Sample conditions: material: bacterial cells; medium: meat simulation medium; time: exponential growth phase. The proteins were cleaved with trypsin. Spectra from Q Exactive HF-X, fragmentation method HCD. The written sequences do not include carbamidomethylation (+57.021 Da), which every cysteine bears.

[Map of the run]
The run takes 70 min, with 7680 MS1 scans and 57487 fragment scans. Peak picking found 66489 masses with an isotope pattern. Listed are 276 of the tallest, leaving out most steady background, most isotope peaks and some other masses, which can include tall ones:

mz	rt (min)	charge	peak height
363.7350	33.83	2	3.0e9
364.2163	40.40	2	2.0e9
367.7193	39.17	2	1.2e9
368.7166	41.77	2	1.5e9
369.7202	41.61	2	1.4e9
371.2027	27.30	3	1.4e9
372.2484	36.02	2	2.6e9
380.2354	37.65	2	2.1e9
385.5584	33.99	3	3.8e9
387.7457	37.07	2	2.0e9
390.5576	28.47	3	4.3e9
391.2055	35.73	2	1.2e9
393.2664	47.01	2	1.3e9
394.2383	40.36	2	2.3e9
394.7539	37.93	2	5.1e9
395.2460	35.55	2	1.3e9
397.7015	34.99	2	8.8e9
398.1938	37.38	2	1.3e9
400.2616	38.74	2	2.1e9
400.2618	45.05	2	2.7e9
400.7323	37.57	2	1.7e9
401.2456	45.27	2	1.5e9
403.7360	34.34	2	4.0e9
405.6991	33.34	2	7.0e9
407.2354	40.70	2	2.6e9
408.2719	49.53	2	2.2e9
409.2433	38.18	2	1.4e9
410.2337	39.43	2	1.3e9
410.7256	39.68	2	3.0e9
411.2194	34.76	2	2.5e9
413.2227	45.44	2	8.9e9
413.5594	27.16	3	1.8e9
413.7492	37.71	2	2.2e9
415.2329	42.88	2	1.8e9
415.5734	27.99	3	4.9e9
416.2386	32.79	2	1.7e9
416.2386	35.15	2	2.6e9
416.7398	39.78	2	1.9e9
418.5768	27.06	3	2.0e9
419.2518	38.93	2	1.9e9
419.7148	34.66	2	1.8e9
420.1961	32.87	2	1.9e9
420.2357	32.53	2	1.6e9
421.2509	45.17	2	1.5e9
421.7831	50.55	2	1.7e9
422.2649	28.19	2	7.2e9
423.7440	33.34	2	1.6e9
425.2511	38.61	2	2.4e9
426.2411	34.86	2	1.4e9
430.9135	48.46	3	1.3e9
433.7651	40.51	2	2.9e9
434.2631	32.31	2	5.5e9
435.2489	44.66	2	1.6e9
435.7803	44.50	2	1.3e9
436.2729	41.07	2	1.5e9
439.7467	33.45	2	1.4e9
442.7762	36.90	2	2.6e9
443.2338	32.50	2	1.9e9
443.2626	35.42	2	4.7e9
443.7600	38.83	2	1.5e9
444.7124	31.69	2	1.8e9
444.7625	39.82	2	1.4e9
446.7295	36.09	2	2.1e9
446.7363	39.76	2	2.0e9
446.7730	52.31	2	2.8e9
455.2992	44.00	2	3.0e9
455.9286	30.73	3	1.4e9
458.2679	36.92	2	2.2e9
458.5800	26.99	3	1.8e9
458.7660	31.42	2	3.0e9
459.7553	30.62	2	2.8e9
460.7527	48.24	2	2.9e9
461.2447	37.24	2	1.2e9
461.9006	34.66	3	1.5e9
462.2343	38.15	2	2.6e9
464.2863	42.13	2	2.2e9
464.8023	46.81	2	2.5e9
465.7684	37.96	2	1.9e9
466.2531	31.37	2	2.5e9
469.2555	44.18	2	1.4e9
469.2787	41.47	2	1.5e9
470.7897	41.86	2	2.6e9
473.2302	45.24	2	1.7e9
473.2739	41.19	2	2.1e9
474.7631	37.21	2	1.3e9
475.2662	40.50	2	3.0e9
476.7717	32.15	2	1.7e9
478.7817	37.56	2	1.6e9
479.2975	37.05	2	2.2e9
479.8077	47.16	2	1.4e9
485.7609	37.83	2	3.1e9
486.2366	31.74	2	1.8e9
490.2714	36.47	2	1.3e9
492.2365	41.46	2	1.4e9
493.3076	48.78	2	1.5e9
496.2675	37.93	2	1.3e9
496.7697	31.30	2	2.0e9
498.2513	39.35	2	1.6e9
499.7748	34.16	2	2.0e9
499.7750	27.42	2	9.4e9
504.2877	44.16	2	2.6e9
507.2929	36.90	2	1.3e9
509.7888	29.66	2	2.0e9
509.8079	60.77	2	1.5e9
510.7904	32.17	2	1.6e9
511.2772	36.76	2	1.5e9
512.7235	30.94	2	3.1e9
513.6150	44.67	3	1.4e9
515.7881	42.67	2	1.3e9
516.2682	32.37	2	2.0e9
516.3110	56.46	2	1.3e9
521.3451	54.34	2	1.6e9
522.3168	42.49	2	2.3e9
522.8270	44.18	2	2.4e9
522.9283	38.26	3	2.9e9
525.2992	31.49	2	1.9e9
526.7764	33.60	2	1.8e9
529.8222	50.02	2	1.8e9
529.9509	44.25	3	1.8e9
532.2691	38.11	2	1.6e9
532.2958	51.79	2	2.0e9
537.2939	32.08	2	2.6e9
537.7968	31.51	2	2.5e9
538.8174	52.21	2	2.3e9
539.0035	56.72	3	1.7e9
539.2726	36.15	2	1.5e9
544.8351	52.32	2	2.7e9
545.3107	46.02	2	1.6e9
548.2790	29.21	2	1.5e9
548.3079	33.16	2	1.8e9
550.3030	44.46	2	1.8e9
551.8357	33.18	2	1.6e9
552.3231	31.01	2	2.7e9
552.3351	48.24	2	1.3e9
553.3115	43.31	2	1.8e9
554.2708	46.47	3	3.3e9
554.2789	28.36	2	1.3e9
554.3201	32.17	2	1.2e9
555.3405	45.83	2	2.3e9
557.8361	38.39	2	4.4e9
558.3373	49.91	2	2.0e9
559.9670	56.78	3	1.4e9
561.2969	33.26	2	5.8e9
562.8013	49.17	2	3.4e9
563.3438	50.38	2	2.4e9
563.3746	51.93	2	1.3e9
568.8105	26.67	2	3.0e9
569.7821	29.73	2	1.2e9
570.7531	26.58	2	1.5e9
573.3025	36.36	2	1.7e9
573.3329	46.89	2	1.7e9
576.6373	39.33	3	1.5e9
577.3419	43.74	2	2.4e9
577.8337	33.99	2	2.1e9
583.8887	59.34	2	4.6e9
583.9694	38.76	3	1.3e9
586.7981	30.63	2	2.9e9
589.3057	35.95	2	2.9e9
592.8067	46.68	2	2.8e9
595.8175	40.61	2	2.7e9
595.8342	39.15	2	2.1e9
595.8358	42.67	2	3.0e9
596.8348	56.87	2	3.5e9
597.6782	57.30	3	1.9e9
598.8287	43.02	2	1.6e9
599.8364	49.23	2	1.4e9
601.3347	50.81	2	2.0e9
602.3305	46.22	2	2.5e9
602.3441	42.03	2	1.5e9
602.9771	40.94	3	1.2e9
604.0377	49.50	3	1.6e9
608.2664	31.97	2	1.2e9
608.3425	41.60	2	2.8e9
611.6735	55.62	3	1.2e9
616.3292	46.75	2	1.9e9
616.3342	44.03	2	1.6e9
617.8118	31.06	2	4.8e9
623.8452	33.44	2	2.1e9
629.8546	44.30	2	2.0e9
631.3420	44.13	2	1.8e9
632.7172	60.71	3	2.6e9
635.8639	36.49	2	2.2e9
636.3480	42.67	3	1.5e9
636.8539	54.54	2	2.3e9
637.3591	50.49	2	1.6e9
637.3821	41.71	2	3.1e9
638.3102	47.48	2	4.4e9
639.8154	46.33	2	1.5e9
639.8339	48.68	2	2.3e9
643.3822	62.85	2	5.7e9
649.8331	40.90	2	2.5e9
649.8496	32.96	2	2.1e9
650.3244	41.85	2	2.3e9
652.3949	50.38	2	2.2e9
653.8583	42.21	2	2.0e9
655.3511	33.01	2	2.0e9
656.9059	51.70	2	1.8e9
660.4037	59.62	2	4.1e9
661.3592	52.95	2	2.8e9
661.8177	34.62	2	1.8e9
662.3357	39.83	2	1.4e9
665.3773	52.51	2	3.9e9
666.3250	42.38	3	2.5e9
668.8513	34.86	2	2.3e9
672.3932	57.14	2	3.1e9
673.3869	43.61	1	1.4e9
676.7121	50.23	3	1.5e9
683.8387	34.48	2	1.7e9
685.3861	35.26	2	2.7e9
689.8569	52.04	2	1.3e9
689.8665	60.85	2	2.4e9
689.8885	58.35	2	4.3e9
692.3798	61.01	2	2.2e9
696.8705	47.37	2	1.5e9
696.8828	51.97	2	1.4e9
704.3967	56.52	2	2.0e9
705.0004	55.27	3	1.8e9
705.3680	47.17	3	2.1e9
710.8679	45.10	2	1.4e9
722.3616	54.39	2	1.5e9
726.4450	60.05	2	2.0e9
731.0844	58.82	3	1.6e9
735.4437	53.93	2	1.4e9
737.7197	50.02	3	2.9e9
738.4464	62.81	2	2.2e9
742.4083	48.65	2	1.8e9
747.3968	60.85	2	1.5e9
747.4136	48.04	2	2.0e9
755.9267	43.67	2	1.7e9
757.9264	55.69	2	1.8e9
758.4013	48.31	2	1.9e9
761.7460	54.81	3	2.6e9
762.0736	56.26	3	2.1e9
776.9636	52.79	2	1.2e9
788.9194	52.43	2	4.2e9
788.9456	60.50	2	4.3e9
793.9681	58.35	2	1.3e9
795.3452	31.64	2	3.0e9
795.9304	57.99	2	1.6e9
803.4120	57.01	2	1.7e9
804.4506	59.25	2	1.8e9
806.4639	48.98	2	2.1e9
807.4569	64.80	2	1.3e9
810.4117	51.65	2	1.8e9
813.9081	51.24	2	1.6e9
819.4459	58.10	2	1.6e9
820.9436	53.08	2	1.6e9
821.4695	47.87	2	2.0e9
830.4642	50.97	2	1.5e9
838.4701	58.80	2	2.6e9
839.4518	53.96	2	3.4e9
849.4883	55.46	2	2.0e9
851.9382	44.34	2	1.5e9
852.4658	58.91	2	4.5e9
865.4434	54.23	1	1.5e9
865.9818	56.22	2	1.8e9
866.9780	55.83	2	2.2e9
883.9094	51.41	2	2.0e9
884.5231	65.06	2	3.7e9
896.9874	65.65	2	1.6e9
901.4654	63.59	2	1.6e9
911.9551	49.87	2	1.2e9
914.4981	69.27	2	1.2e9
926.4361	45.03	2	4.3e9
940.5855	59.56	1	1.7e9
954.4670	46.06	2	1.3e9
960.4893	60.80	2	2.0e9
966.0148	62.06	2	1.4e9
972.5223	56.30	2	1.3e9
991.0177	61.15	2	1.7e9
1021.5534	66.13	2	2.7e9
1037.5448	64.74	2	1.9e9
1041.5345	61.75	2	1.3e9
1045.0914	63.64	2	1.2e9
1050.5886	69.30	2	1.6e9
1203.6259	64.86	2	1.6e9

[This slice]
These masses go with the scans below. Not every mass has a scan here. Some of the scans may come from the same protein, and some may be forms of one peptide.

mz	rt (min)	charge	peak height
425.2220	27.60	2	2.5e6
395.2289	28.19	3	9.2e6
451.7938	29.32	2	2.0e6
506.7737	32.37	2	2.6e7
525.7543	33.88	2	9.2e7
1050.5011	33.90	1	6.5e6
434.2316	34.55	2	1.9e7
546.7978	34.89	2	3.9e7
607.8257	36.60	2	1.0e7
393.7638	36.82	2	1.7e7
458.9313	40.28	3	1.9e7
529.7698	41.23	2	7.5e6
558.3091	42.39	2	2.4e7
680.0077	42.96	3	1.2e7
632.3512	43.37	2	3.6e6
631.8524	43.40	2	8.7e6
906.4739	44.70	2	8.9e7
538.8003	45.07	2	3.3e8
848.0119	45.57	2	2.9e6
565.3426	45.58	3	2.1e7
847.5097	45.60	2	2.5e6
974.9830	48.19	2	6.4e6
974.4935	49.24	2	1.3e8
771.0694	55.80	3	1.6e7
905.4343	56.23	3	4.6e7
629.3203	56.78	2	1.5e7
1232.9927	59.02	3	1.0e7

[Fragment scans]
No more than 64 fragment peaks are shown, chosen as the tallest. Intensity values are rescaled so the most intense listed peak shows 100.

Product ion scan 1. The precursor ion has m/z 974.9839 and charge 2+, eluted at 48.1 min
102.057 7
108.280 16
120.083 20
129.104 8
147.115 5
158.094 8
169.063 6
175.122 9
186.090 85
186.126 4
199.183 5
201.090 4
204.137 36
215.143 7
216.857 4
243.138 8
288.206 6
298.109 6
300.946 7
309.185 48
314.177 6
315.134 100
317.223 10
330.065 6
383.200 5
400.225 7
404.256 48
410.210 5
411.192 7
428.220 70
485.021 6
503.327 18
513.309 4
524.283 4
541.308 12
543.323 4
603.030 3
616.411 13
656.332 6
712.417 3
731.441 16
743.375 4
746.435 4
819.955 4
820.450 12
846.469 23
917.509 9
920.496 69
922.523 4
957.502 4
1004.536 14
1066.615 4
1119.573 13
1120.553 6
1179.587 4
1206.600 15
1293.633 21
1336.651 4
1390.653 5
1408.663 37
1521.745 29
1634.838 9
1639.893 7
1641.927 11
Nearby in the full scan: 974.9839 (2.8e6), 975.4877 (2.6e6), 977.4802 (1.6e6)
Assignments: imm. E (102.057), y1-H2O (129.104), y1 (147.115), a2 (158.094), b2-NH3 (169.063), b2 (186.090), y2-H2O (186.126), internal-AE (201.090), y2 (204.137), internal-EI-CO (215.143), internal-EI (243.138), b3-NH3 (298.109), internal-AEI (314.177), b3 (315.134), y3 (317.223), a4 (400.225), y4 (404.256), b4-H2O (410.210), b4-NH3 (411.192), b4 (428.220), y5 (503.327), a5 (513.309), b5-NH3 (524.283), b5 (541.308), y6 (616.411), b6 (656.332), y7 (731.441), y8 (846.469), y9 (917.509), y10 (1004.536), y11 (1119.573), y12 (1206.600), y13 (1293.633), y14-H2O (1390.653), y14 (1408.663), y15 (1521.745), y16 (1634.838)
Suggested sequence: NAEIIDSSDSAN(deam)DIVSIGK
Confidence in the match: 99%
Lower-ranked matches: -

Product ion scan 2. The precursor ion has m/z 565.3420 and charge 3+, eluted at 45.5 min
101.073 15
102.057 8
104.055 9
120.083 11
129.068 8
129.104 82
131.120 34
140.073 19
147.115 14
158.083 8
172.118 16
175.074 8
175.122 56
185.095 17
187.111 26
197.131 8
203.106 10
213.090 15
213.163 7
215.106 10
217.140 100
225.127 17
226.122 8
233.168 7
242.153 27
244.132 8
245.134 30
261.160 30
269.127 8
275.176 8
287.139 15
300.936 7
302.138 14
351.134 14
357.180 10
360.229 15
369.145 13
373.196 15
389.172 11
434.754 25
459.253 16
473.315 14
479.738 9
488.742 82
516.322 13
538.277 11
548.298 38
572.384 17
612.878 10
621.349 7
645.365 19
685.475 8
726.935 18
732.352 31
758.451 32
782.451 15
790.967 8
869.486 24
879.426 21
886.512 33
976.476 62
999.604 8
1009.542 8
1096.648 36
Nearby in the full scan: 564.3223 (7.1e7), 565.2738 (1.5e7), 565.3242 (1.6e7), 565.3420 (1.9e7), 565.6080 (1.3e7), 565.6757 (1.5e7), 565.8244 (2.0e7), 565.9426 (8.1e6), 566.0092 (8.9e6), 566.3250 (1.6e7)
Assignments: imm. Q (101.073), imm. E (102.057), y1-H2O (129.104), y1 (147.115), b2-NH3 (225.127), b2 (242.153), y2-NH3 (244.132), y2 (261.160), b3 (357.180), y3 (360.229), y4 (473.315), y5 (572.384), y11^2+ (612.878), y6 (685.475), y13^2+ (726.935), y14-NH3^2+ (782.451), y14^2+ (790.967), y9 (999.604), b9 (1009.542), y10 (1096.648)
Suggested sequence: LQDLKPNAEIVLVNK
Confidence in the match: 99%
Lower-ranked matches: -
Probably co-isolated: MIQLELQQK, charge 2, m/z 565.82; its peaks: b2 (245.134), y2 (275.176), b3 (373.196), y4 (516.322), y5 (645.365), y6 (758.451), y7 (886.512)

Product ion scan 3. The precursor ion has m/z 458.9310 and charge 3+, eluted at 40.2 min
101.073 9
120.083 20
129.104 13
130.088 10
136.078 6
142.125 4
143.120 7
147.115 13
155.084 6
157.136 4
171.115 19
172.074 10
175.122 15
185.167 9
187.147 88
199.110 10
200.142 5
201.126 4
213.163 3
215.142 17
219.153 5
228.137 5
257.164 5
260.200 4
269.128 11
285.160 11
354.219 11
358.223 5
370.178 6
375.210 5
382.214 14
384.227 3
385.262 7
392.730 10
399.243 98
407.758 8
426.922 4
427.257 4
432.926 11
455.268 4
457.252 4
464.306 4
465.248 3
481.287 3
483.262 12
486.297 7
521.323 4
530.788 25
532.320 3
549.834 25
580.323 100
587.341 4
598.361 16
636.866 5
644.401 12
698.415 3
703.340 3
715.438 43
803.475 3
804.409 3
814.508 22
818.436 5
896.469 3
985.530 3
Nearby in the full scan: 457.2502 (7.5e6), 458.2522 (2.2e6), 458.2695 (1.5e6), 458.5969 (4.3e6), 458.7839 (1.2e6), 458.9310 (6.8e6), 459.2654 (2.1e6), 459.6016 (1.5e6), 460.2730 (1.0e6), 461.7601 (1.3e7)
Assignments: imm. F (120.083), y1 (175.122), a2 (187.147), b2 (215.142), y3 (385.262), y6^2+ (392.730), y7^2+ (457.252), y8^2+ (530.788), y9^2+ (580.323), y10^2+ (636.866), y7-NH3 (896.469)
Suggested sequence: TIVFENREPLR selected as M+1
Confidence in the match: 99%
Lower-ranked matches: -

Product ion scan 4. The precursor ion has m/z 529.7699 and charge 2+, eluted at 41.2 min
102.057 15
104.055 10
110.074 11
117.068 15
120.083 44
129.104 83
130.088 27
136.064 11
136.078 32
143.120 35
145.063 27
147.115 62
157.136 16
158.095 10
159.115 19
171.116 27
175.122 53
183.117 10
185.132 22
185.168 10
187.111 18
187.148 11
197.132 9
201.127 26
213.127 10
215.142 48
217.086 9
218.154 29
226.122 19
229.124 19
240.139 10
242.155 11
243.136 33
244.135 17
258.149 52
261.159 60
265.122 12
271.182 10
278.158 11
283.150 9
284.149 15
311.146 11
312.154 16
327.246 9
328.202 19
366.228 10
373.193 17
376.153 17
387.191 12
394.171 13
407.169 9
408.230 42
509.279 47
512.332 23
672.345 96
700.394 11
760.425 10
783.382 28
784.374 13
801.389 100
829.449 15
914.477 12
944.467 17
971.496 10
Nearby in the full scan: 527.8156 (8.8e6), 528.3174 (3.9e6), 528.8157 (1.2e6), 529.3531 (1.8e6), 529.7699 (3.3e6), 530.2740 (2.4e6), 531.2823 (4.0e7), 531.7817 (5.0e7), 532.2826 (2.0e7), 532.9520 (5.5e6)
Assignments: imm. E (102.057), a2 (117.068), imm. F (120.083), y1-H2O (129.104), y1-NH3 (130.088), imm. Y (136.078), internal-GL-CO (143.120), b2 (145.063), y1 (147.115), internal-GL (171.116), internal-LE-CO (215.142), b3-H2O (240.139), internal-LE (243.136), y2-NH3 (244.135), b3 (258.149), y2 (261.159), internal-YT (265.122), b4 (387.191), y3 (408.230), y4 (509.279), y5 (672.345), y6-H2O (783.382), y6 (801.389), y7 (914.477), y8 (971.496)
Suggested sequence: SGLEYTFNK
Confidence in the match: 99%
Lower-ranked matches: -

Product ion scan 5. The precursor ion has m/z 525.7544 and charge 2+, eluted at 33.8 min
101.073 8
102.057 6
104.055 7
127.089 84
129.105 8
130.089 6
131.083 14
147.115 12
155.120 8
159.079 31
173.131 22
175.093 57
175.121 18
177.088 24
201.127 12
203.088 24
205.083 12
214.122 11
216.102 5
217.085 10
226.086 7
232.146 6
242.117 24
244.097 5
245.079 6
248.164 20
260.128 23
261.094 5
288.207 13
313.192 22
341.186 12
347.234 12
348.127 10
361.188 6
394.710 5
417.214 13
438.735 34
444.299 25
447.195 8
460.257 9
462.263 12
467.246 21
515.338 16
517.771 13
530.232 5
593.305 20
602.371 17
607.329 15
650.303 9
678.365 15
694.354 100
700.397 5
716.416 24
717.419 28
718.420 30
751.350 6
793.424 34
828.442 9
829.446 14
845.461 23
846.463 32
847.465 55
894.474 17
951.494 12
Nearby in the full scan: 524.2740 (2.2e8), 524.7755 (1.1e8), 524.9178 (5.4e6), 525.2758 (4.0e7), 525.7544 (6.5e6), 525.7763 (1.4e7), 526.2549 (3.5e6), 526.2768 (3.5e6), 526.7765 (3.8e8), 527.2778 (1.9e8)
Assignments: imm. Q (101.073), imm. E (102.057), y1 (175.121), a2 (217.085), y2 (232.146), b2 (245.079), y3 (361.188), y7-H2O^2+ (394.710), y4 (460.257), y5 (607.329), y6 (678.365)
Suggested sequence: DEQAFVEGR
Confidence in the match: 90%
Lower-ranked matches: -
Probably co-isolated: AMENSAGVLR, charge 2, m/z 524.27; its peaks: b2 (203.088), y2 (288.207), y4 (444.299), y5 (515.338), y6 (602.371), y7 (716.416), y8 (845.461)

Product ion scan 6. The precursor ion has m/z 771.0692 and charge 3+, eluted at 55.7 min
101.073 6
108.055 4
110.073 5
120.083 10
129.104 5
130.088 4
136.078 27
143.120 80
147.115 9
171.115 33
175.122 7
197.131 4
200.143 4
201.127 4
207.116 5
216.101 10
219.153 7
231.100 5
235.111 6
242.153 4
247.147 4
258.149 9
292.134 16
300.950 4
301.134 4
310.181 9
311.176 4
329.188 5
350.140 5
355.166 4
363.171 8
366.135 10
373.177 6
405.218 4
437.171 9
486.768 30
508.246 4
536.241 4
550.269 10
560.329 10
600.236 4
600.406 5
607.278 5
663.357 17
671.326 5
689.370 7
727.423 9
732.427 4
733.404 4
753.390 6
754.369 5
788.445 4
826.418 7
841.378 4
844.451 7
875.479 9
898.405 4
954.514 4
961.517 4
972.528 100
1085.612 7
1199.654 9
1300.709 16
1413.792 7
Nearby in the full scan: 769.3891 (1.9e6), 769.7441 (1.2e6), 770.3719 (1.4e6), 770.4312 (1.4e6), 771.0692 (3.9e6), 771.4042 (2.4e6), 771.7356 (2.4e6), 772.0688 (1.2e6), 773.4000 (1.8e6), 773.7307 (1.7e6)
Assignments: imm. Q (101.073), imm. H (110.073), y1-H2O (129.104), y1-NH3 (130.088), imm. Y (136.078), a2 (143.120), y1 (147.115), b2 (171.115), internal-LS (201.127), internal-YA-CO (207.116), internal-TN (216.101), internal-YA (235.111), internal-QI (242.153), b3 (258.149), internal-YQ (292.134), y2 (310.181), internal-ITN-H2O (311.176), internal-ITN (329.188), internal-DYA (350.140), b4-H2O (355.166), internal-AYQ (363.171), internal-SDY (366.135), b4 (373.177), internal-YQI (405.218), internal-SDYA (437.171), y8^2+ (486.768), a5 (508.246), b5 (536.241), internal-PSVEH (550.269), y4 (560.329), b6 (607.278), internal-PSVEHI (663.357), y5 (689.370), y6 (788.445), y14-NH3^2+ (844.451), y7 (875.479), b8 (898.405), y8-H2O (954.514), y8 (972.528), y9 (1085.612), y10 (1199.654), y11 (1300.709), y12 (1413.792)
Suggested sequence: GLSDYAYQITNIPSVEHIYK
Confidence in the match: 99%
Lower-ranked matches: -

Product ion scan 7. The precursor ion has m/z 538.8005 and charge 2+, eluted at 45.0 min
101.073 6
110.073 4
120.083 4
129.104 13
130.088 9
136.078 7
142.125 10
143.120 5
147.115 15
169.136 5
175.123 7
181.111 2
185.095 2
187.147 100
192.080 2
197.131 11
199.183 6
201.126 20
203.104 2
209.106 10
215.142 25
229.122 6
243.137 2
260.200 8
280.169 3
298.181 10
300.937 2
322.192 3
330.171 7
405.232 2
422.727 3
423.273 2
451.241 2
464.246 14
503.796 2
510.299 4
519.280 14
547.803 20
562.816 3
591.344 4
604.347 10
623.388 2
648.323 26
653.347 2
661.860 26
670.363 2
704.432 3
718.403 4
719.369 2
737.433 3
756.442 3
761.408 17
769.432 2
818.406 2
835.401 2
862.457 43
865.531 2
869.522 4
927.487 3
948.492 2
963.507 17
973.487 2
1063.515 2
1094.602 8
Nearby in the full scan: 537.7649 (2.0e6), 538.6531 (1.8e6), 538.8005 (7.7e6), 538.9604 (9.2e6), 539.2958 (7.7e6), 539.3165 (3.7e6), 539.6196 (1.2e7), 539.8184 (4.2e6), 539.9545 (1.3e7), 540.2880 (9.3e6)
Assignments: y1 (175.123), internal-TT-H2O (185.095), a2 (187.147), b2-H2O (197.131), internal-TT (203.104), b2 (215.142), internal-LE (243.137), b3-H2O (298.181), y3 (405.232), y7-H2O^2+ (422.727), y4 (519.280), y5 (648.323), y6 (761.408), y7 (862.457), y8 (963.507)
Suggested sequence: ITTLENMVR
Confidence in the match: 99%
Lower-ranked matches: -

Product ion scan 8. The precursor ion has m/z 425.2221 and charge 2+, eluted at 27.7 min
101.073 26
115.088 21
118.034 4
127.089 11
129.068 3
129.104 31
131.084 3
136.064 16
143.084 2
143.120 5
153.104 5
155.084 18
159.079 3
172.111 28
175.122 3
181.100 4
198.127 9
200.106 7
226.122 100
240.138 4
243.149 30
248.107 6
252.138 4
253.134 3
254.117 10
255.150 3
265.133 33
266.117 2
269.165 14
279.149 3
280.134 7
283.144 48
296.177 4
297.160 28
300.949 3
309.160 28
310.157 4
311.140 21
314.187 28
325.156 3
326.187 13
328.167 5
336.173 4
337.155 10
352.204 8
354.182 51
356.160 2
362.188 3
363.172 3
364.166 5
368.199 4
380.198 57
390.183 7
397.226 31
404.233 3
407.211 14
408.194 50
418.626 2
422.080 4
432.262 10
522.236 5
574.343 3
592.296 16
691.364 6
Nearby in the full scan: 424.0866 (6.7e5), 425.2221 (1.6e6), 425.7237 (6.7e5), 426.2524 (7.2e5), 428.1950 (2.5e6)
Assignments: a2 (131.084), b2 (159.079), y1 (175.122), b3-H2O (240.138), y4 (432.262), y5 (592.296), y6 (691.364)
Suggested sequence: GTVCSIGR
Confidence in the match: 90%
Lower-ranked matches: -

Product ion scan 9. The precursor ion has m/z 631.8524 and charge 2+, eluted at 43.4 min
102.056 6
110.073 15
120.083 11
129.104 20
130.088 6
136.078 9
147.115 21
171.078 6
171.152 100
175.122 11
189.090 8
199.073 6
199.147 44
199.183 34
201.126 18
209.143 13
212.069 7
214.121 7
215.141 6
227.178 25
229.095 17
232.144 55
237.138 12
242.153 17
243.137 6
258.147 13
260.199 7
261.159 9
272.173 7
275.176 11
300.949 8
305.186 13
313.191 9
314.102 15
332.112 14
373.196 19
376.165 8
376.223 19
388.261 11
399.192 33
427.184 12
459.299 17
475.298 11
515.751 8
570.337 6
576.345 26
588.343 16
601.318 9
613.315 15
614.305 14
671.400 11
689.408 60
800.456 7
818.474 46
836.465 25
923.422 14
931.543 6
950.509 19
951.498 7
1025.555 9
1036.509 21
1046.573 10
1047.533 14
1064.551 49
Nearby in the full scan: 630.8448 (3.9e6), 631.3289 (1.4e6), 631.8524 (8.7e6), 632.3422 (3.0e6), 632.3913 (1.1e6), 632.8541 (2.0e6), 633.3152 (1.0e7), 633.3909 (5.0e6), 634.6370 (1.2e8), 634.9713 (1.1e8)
Assignments: imm. E (102.056), imm. F (120.083), y1-H2O (129.104), y1-NH3 (130.088), y1 (147.115), a2 (171.152), b2 (199.147), y2-NH3 (258.147), y2 (275.176), b3 (313.191), internal-NNF (376.165), y3 (388.261), y4 (459.299), y5-H2O (570.337), y5 (588.343), y7 (836.465), y8 (950.509), y9-NH3 (1047.533), y9 (1064.551)
Suggested sequence: VVNNFTEALQK
Confidence in the match: 99%
Lower-ranked matches: -
Probably co-isolated: ESDIELTVAGTK, charge 2, m/z 631.83; its peaks: y3 (305.186), b3 (332.112), y4 (376.223), y5 (475.298), y6 (576.345), y8 (818.474)

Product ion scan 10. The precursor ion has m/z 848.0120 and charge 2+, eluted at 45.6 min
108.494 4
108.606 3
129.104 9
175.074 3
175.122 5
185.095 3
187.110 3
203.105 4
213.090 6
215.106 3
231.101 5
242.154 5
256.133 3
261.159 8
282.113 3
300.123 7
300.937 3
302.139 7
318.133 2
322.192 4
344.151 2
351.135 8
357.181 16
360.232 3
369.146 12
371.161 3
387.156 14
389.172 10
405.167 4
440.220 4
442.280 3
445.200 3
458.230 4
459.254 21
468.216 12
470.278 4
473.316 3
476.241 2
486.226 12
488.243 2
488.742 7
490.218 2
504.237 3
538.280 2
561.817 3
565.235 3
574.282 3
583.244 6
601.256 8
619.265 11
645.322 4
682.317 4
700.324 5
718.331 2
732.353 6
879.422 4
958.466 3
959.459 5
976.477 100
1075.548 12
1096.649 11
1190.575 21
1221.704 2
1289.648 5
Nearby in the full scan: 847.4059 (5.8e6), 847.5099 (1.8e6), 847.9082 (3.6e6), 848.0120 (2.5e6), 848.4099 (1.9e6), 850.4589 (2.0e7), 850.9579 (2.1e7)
Assignments: y1-H2O (129.104), b2 (242.154), y2 (261.159), b3 (357.181), y3 (360.232), y4 (473.316), b10^2+ (561.817), y10 (1096.649), b11 (1221.704)
Suggested sequence: LQDLKPNAEIVLVNK selected as M+1
Confidence in the match: 65%
Lower-ranked matches: -

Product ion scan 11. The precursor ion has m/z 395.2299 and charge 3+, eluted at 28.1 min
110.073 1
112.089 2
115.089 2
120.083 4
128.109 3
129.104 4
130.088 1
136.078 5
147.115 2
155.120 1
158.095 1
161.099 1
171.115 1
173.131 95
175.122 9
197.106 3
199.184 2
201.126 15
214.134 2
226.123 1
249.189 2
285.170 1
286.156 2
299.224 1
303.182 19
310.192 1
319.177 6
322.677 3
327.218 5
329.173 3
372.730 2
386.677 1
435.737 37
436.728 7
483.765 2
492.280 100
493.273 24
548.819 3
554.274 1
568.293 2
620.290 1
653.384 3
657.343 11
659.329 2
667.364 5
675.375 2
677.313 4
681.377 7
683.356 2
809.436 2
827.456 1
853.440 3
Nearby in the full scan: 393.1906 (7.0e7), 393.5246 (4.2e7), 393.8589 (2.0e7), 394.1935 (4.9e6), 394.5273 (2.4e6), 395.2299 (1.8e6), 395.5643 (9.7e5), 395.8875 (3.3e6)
Assignments: imm. H (110.073), y1-H2O (129.104), y1-NH3 (130.088), imm. Y (136.078), y1 (147.115), y2-NH3 (201.126), y6^2+ (372.730), b8^2+ (483.765), y9^2+ (548.819), b7 (853.440)
Suggested sequence: SKSHYLHLAK
Confidence in the match: 60%
Lower-ranked matches: -

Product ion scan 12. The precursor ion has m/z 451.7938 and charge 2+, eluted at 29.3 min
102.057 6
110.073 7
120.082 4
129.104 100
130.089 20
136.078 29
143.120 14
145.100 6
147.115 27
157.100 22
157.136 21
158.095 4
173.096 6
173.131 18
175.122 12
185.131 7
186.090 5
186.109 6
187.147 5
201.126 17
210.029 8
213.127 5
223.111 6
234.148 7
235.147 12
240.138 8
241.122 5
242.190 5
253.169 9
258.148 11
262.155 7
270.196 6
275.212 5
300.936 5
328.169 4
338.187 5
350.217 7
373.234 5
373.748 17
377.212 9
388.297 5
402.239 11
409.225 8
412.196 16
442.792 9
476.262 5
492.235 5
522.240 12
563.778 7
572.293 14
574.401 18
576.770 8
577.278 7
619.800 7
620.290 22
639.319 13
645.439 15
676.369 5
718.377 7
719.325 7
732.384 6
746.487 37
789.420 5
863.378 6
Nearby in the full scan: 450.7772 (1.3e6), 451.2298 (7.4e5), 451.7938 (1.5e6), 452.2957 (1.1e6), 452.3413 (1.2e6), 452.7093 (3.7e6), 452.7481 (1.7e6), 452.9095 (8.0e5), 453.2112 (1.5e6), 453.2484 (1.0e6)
Assignments: a2 (129.104), y1-NH3 (130.089), y1 (147.115), b2 (157.100), b3-H2O (240.138), b3 (258.148), y2 (275.212), y7^2+ (373.748), y3 (388.297), prec-H2O^2+ (442.792), y5 (574.401), y6 (645.439), y7 (746.487)
Suggested sequence: GVTASVLKK
Confidence in the match: 99%
Lower-ranked matches: -

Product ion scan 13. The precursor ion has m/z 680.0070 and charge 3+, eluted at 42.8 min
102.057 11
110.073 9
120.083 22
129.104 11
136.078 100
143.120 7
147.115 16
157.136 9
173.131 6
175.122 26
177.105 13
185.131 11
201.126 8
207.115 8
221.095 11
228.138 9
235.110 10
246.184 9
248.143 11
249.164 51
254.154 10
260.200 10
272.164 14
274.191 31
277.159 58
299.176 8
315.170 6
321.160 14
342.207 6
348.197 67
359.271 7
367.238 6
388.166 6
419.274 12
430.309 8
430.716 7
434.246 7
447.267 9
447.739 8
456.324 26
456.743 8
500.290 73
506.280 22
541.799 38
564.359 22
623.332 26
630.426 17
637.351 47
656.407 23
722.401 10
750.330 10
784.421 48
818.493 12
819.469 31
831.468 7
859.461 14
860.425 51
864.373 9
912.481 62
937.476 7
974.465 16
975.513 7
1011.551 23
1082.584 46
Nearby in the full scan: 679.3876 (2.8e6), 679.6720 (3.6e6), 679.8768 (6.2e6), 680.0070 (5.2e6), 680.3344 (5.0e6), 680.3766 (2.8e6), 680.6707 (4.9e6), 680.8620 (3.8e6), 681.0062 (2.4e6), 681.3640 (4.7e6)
Assignments: no ion series assigned
Suggested sequence: not identified

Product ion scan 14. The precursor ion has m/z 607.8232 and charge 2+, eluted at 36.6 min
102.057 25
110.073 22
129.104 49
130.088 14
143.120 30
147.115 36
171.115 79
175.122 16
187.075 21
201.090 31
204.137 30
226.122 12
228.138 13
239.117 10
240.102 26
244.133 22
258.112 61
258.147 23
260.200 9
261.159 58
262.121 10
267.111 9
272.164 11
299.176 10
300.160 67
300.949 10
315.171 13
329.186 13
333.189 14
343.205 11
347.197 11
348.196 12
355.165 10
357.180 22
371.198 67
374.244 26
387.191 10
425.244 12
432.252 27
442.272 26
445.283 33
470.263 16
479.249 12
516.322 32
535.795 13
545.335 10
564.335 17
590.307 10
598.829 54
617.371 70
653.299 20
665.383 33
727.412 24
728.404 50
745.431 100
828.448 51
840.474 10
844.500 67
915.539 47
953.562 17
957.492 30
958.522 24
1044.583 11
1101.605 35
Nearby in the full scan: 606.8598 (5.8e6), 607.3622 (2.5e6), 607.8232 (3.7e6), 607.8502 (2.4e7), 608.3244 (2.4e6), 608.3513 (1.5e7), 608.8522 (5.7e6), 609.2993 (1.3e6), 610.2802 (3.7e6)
Compared with scan 4, the neutral mass is about 156.11 Da heavier. The peaks in common include scan 4's b3 and b4. Moved by the same mass: scan 4's y3 to 564.335 (y4 here), y4 to 665.383 (y5 here), y5 to 828.448 (y6 here), y6 to 957.492 (y7 here).
Assignments: imm. E (102.057), y1 (175.122), b3 (258.147), y5^2+ (333.189), b4 (387.191), y7^2+ (479.249), y8^2+ (535.795), y4 (564.335), y5 (665.383), y6 (828.448), y7 (957.492)
Suggested sequence: SGLEYTFNKR
Confidence in the match: 90%
Lower-ranked matches: -
Probably co-isolated: LGEAVQTAALNK, charge 2, m/z 607.85; its peaks: y1 (147.115), b2 (171.115), y2 (261.159), b3 (300.160), b4 (371.198), y3 (374.244), y4 (445.283), y5 (516.322), y6 (617.371), y7 (745.431), y8 (844.500), y9 (915.539), y10 (1044.583), y11 (1101.605)

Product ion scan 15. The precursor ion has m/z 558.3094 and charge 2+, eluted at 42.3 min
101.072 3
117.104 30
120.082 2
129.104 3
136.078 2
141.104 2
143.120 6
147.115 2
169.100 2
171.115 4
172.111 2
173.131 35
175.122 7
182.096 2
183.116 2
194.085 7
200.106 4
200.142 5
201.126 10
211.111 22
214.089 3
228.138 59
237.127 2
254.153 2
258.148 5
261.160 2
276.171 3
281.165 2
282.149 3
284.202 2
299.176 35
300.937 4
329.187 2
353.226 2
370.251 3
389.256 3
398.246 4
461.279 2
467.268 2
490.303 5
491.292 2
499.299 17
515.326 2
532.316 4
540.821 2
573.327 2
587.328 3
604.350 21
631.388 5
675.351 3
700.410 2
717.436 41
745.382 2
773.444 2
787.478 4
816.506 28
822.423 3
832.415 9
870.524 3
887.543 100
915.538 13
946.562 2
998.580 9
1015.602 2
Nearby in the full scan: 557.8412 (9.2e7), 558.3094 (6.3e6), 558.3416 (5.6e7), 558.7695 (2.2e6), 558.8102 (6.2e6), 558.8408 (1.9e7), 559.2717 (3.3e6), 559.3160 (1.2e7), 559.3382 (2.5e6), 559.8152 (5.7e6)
Assignments: y1-H2O (129.104), a2 (143.120), y1 (147.115), b2 (171.115), y2-H2O (200.142), y2-NH3 (201.126), b3 (284.202), b4-H2O (353.226), y5 (515.326), y7 (745.382), y8 (832.415)
Suggested sequence: GLISN(deam)DSPIAK
Confidence in the match: 55%
Lower-ranked matches: -

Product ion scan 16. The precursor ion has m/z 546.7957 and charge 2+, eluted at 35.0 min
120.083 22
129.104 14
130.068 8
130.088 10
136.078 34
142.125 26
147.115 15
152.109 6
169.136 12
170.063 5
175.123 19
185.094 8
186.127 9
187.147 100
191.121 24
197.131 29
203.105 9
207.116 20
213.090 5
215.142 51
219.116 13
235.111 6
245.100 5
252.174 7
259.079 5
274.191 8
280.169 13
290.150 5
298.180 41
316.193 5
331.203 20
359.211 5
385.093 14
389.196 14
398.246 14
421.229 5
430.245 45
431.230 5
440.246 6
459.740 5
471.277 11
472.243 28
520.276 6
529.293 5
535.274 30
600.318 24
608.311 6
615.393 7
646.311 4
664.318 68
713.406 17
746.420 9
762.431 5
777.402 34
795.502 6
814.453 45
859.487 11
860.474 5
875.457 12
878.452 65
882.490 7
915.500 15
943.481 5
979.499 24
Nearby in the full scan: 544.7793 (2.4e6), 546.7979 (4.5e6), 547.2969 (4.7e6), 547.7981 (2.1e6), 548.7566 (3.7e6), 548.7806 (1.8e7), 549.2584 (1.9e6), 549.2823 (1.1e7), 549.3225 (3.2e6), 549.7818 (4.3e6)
Compared with scan 7, this peptide measures about 15.99 Da heavier. Shared peaks include scan 7's b2 and y1. Moved by the same mass: that scan's y3 to 421.229, y4 to 535.274, y5 to 664.318, y6 to 777.402, y7 to 878.452.
Assignments: y1 (175.123), internal-TT-H2O (185.094), a2 (187.147), b2-H2O (197.131), internal-TT (203.105), b2 (215.142), y2 (274.191), b3-H2O (298.180), b3 (316.193), y3 (421.229), y4-CH4SO (471.277), y4 (535.274), y5-CH4SO (600.318), y5-H2O (646.311), y5 (664.318), y6-CH4SO (713.406), y6 (777.402), y7-CH4SO (814.453), y7 (878.452), y8-CH4SO (915.500), y8 (979.499)
Suggested sequence: ITTLENM(ox)VR
Confidence in the match: 99%
Lower-ranked matches: -

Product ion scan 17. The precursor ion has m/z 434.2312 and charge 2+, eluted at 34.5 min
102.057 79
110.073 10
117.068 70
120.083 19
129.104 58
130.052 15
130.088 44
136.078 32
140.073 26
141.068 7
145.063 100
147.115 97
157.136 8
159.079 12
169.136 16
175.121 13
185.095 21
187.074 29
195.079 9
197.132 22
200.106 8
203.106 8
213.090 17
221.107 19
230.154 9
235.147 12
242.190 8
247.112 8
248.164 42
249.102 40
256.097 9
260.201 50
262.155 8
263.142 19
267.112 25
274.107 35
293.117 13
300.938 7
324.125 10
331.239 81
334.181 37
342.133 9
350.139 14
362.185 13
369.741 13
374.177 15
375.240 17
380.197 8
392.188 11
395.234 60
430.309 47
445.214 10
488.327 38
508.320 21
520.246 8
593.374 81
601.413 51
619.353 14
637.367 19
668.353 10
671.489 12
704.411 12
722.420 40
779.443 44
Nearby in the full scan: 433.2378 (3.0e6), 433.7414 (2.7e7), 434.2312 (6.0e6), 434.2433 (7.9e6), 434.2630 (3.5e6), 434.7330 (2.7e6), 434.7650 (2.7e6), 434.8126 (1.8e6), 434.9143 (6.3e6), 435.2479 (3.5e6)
Assignments: a1 (102.057), imm. F (120.083), y1-H2O (129.104), y1-NH3 (130.088), y1 (147.115), a2 (203.106), b2-H2O (213.090), y2-H2O (230.154), y2 (248.164), b3-H2O (342.133), y3 (395.234), y4 (508.320), y5-H2O (619.353), y5 (637.367)
Suggested sequence: ETEIFTK
Confidence in the match: 99%
Lower-ranked matches: -
Probably co-isolated: SGEYVALK, charge 2, m/z 433.74; its peaks: b2 (145.063), y2 (260.201), b3 (274.107), y3 (331.239), y4 (430.309), y5 (593.374), y6 (722.420), y7 (779.443)

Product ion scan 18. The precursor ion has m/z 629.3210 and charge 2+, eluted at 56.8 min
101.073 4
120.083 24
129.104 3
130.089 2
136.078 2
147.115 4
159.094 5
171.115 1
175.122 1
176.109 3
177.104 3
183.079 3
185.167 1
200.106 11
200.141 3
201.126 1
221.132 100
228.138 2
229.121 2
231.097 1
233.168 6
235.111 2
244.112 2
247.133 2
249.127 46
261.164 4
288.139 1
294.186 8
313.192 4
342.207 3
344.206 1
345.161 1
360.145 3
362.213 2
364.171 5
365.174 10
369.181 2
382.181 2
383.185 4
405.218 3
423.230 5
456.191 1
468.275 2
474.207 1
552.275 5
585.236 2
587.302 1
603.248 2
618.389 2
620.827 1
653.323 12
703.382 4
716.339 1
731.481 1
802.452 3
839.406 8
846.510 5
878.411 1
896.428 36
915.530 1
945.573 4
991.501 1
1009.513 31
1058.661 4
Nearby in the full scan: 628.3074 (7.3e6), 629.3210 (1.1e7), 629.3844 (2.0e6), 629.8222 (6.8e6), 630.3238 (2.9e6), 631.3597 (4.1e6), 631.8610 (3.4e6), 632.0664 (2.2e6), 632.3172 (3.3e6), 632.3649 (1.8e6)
Assignments: imm. F (120.083), y1-H2O (129.104), y1-NH3 (130.089), y1 (147.115), imm. W (159.094), internal-LG (171.115), a2 (221.132), internal-FL-CO (233.168), internal-GW (244.112), b2 (249.127), internal-FL (261.164), internal-WT (288.139), y2 (294.186), internal-GWT (345.161), internal-TEE (360.145), b3 (362.213), y3-H2O (405.218), y3 (423.230), internal-GWTE (474.207), y4 (552.275), b5-H2O (587.302), y5 (653.323), y6 (839.406), y7-H2O (878.411), y7 (896.428), y8-H2O (991.501), y8 (1009.513)
Suggested sequence: TFLGWTEEFK
Confidence in the match: 99%
Lower-ranked matches: -
Probably co-isolated: AQLVDISSALLK, charge 2, m/z 629.38; its peaks: b2 (200.106), b3 (313.192), y6 (618.389), y7 (731.481), y8 (846.510), y9 (945.573), y10 (1058.661)

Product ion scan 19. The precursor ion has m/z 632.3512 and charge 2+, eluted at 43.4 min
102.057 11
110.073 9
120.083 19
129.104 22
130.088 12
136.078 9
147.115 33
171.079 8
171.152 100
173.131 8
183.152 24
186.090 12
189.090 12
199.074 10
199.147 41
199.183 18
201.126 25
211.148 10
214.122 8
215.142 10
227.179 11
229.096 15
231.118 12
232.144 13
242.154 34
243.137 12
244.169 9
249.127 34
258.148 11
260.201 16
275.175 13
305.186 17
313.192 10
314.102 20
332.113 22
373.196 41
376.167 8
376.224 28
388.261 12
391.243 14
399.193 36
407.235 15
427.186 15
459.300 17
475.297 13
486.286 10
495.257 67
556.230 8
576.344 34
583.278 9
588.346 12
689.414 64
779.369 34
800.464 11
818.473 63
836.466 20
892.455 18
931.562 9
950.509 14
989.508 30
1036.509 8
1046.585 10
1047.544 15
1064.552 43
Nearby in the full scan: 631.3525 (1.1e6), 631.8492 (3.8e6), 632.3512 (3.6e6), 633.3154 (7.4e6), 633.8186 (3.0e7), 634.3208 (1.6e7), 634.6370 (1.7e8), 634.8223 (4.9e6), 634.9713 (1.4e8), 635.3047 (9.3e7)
Assignments: imm. E (102.057), imm. F (120.083), y1-H2O (129.104), y1-NH3 (130.088), y1 (147.115), a2 (171.152), b2 (199.147), y2-NH3 (258.148), y2 (275.175), b3 (313.192), internal-NNF (376.167), y3 (388.261), y4 (459.300), y5 (588.346), y7 (836.466), y8 (950.509), y9 (1064.552)
Suggested sequence: VVNNFTEALQK selected as M+1
Confidence in the match: 99%
Lower-ranked matches: -

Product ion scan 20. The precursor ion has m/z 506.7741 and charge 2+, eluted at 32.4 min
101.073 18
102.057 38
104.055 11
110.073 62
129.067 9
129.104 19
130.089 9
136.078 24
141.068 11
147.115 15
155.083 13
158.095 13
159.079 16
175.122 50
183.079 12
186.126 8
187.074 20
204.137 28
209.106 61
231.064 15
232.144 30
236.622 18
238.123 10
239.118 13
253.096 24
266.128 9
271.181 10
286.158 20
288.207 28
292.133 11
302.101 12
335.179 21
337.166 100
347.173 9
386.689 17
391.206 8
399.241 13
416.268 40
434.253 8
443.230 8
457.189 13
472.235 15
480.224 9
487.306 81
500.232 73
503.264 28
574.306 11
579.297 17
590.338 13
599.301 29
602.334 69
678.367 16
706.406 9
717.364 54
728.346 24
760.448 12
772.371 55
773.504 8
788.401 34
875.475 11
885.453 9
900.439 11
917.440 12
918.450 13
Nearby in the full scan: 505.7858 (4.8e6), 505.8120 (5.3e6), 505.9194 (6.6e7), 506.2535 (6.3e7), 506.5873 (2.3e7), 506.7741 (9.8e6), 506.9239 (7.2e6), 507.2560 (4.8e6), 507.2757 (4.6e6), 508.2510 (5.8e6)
Assignments: imm. M (104.055), imm. H (110.073), y1-H2O (129.104), y1-NH3 (130.089), y1 (147.115), y2-H2O (186.126), y2 (204.137), b2 (253.096), y3 (335.179), y4 (434.253), b5 (480.224), b6 (579.297), y6 (590.338), b7 (678.367), y8 (760.448), y9 (875.475)
Suggested sequence: HDAVGVVMGK
Confidence in the match: 99%
Lower-ranked matches: -
Probably co-isolated: AHQYVEADDAQLR, charge 3, m/z 505.92; its peaks: y1 (175.122), b2 (209.106), y2 (288.207), b3 (337.166), y3 (416.268), y4 (487.306), b4 (500.232), b5 (599.301), y5 (602.334), y6 (717.364), b6 (728.346), y7 (788.401), y8 (917.440)

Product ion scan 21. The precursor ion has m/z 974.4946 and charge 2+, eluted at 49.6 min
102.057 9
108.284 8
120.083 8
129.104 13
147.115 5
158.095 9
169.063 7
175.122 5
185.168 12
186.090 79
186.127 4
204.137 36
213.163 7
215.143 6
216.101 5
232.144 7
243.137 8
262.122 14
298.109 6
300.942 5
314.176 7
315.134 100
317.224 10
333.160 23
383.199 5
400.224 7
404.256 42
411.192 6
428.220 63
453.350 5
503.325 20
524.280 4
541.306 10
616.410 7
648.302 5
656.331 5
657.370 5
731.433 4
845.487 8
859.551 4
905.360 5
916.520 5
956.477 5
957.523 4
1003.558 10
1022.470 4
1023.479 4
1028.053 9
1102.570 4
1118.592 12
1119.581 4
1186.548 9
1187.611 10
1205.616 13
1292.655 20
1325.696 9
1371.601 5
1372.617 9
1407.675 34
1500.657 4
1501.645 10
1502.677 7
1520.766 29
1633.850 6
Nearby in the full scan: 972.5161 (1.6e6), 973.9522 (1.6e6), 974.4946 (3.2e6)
Compared with scan 1, this peptide measures about 0.98 Da lighter. The peaks in common include scan 1's b6, y1, y2, y3, y4, y5, y6 and y7. Moved by the same mass: that scan's y8 to 845.487, y9 to 916.520, y10 to 1003.558, y11 to 1118.592, y12 to 1205.616.
Assignments: imm. E (102.057), y1-H2O (129.104), y1 (147.115), a2 (158.095), b2-NH3 (169.063), internal-IV-CO (185.168), b2 (186.090), y2-H2O (186.127), y2 (204.137), internal-IV (213.163), internal-EI-CO (215.143), internal-EI (243.137), b3-NH3 (298.109), internal-AEI (314.176), b3 (315.134), y3 (317.224), a4 (400.224), y4 (404.256), b4-NH3 (411.192), b4 (428.220), y5 (503.325), b5-NH3 (524.280), b5 (541.306), y6 (616.410), b6 (656.331), y7 (731.433), y8 (845.487), y9 (916.520), y10 (1003.558), y11 (1118.592), y12-H2O (1187.611), y12 (1205.616), y13 (1292.655), y14 (1407.675), y15 (1520.766), y16 (1633.850)
Suggested sequence: NAEIIDSSDSANDIVSIGK
Confidence in the match: 99%
Lower-ranked matches: -
Probably co-isolated: FNAIEGEYCTIETADGR, charge 2, m/z 973.45; its peaks: y1 (175.122), y2 (232.144), b2 (262.122), b3 (333.160), y6 (648.302), y9 (1022.470), y12 (1371.601), y13 (1500.657)

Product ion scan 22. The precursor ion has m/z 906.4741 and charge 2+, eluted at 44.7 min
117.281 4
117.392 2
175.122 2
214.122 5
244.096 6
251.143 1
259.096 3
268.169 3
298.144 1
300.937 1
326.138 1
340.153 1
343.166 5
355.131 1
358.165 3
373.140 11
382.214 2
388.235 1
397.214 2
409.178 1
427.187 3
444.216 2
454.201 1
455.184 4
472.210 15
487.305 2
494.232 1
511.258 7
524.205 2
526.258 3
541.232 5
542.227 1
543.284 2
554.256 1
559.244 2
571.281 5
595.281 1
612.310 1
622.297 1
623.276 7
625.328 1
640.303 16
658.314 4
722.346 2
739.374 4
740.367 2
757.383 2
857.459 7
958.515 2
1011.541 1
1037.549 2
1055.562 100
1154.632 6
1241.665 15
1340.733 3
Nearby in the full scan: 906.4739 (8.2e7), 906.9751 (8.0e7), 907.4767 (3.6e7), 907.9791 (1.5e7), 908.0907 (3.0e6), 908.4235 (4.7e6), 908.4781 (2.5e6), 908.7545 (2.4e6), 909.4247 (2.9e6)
Assignments: y1 (175.122), b2 (214.122), internal-NE (244.096), internal-EE (259.096), b3-NH3 (326.138), internal-EEV-H2O (340.153), b3 (343.166), internal-NEE-H2O (355.131), internal-EEV (358.165), internal-NEE (373.140), y3 (388.235), a4 (444.216), b4-H2O (454.201), b4-NH3 (455.184), b4 (472.210), y4 (487.305), a5 (543.284), b5-NH3 (554.256), b5 (571.281), b6-H2O (640.303), b6 (658.314), b7-H2O (739.374), b7 (757.383), y8 (857.459), y9 (958.515), y10-H2O (1037.549), y10 (1055.562), y11 (1154.632), y12 (1241.665), y13 (1340.733)
Suggested sequence: VNEEVSVPTPSGEVNVR
Confidence in the match: 99%
Lower-ranked matches: -

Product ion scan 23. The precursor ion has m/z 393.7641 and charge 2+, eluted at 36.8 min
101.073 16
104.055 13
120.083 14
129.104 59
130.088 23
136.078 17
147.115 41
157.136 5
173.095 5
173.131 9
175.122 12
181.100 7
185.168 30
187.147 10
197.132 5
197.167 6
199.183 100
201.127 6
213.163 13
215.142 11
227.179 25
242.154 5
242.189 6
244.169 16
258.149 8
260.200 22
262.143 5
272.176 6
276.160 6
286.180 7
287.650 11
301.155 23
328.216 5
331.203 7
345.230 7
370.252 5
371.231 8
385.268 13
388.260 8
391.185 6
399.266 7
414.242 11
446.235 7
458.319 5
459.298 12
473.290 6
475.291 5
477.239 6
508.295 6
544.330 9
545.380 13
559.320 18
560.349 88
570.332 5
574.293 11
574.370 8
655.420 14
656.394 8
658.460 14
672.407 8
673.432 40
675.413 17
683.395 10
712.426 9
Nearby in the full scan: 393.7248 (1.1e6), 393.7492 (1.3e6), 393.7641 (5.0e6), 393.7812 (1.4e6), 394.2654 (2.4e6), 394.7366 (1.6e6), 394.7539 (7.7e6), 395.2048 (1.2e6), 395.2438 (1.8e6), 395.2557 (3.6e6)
Assignments: imm. Q (101.073), y1-H2O (129.104), y1-NH3 (130.088), y1 (147.115), internal-TA (173.095), internal-LT-CO (187.147), internal-LT-H2O (197.132), a2 (199.183), internal-LT (215.142), b2 (227.179), internal-QL (242.154), y2-H2O (242.189), y2 (260.200), internal-LTA (286.180), internal-TAQ (301.155), y6-H2O^2+ (328.216), y3-H2O (370.252), y3-NH3 (371.231), y3 (388.260), b4 (399.266), internal-LTAQ (414.242), y4 (459.298), y5 (560.349), y6-H2O (655.420), y6 (673.432)
Suggested sequence: ILTAQLK
Confidence in the match: 95%
Lower-ranked matches: -

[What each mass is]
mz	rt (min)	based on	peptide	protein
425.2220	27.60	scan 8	GTVCSIGR	NAD(P)/FAD-dependent oxidoreductase (A0A1D2KPG2)
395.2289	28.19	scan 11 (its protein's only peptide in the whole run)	SKSHYLHLAK (uncertain)	dinG, if the peptide is right (rests on one peptide)
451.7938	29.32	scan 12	GVTASVLKK	NAD(P)/FAD-dependent oxidoreductase (A0A1D2KPG2)
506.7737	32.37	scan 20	HDAVGVVMGK	NAD(P)/FAD-dependent oxidoreductase (A0A1D2KPG2)
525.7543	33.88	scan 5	DEQAFVEGR	greA
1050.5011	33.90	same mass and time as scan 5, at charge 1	DEQAFVEGR	greA
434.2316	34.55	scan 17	ETEIFTK	Penicillin-binding transpeptidase domain-containing protein (A0A1D2LX13)
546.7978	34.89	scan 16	ITTLENM(ox)VR	greA
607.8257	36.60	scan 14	SGLEYTFNKR	Penicillin-binding transpeptidase domain-containing protein (A0A1D2LX13)
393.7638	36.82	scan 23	ILTAQLK	Penicillin-binding transpeptidase domain-containing protein (A0A1D2LX13)
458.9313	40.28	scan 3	TIVFENREPLR selected as M+1	NAD(P)/FAD-dependent oxidoreductase (A0A1D2KPG2)
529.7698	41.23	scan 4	SGLEYTFNK	Penicillin-binding transpeptidase domain-containing protein (A0A1D2LX13)
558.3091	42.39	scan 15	GLISN(deam)DSPIAK (uncertain)	greA, if the peptide is right
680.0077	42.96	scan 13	unlabelled	-
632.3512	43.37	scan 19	VVNNFTEALQK selected as M+1	Penicillin-binding transpeptidase domain-containing protein (A0A1D2LX13)
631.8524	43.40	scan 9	VVNNFTEALQK	Penicillin-binding transpeptidase domain-containing protein (A0A1D2LX13)
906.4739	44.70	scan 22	VNEEVSVPTPSGEVNVR	greA
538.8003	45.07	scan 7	ITTLENMVR	greA
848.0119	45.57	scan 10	LQDLKPNAEIVLVNK selected as M+1 (uncertain)	NAD(P)/FAD-dependent oxidoreductase (A0A1D2KPG2), if the peptide is right
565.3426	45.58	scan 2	LQDLKPNAEIVLVNK	NAD(P)/FAD-dependent oxidoreductase (A0A1D2KPG2)
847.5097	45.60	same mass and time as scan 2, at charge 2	LQDLKPNAEIVLVNK	NAD(P)/FAD-dependent oxidoreductase (A0A1D2KPG2)
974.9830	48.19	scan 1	NAEIIDSSDSAN(deam)DIVSIGK	greA
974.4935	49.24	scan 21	NAEIIDSSDSANDIVSIGK	greA
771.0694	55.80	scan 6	GLSDYAYQITNIPSVEHIYK	NAD(P)/FAD-dependent oxidoreductase (A0A1D2KPG2)
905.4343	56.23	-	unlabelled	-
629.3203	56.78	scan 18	TFLGWTEEFK	Penicillin-binding transpeptidase domain-containing protein (A0A1D2LX13)
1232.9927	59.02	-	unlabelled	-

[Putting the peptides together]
- Scans 1, 5, 7, 16, 21 and 22: 4 peptides of Transcription elongation factor GreA (greA, A0A1D2L036). These scans cover residues 69-105 and 150-166 of its 172 residues. Scan 15 may belong here too.
- Scans 2, 3, 6, 8, 12 and 20: 6 peptides of NAD(P)/FAD-dependent oxidoreductase (CNY62_03435, A0A1D2KPG2). These scans cover residues 22-36, 88-98, 117-136, 343-360 and 364-372 of its 404 residues. Scan 10 may belong here too.
- Scans 4, 9, 14, 17, 18, 19 and 23: 6 peptides of Penicillin-binding transpeptidase domain-containing protein (CNY62_03105, A0A1D2LX13). These scans cover residues 45-55, 121-130, 220-226, 300-309 and 575-581 of its 679 residues.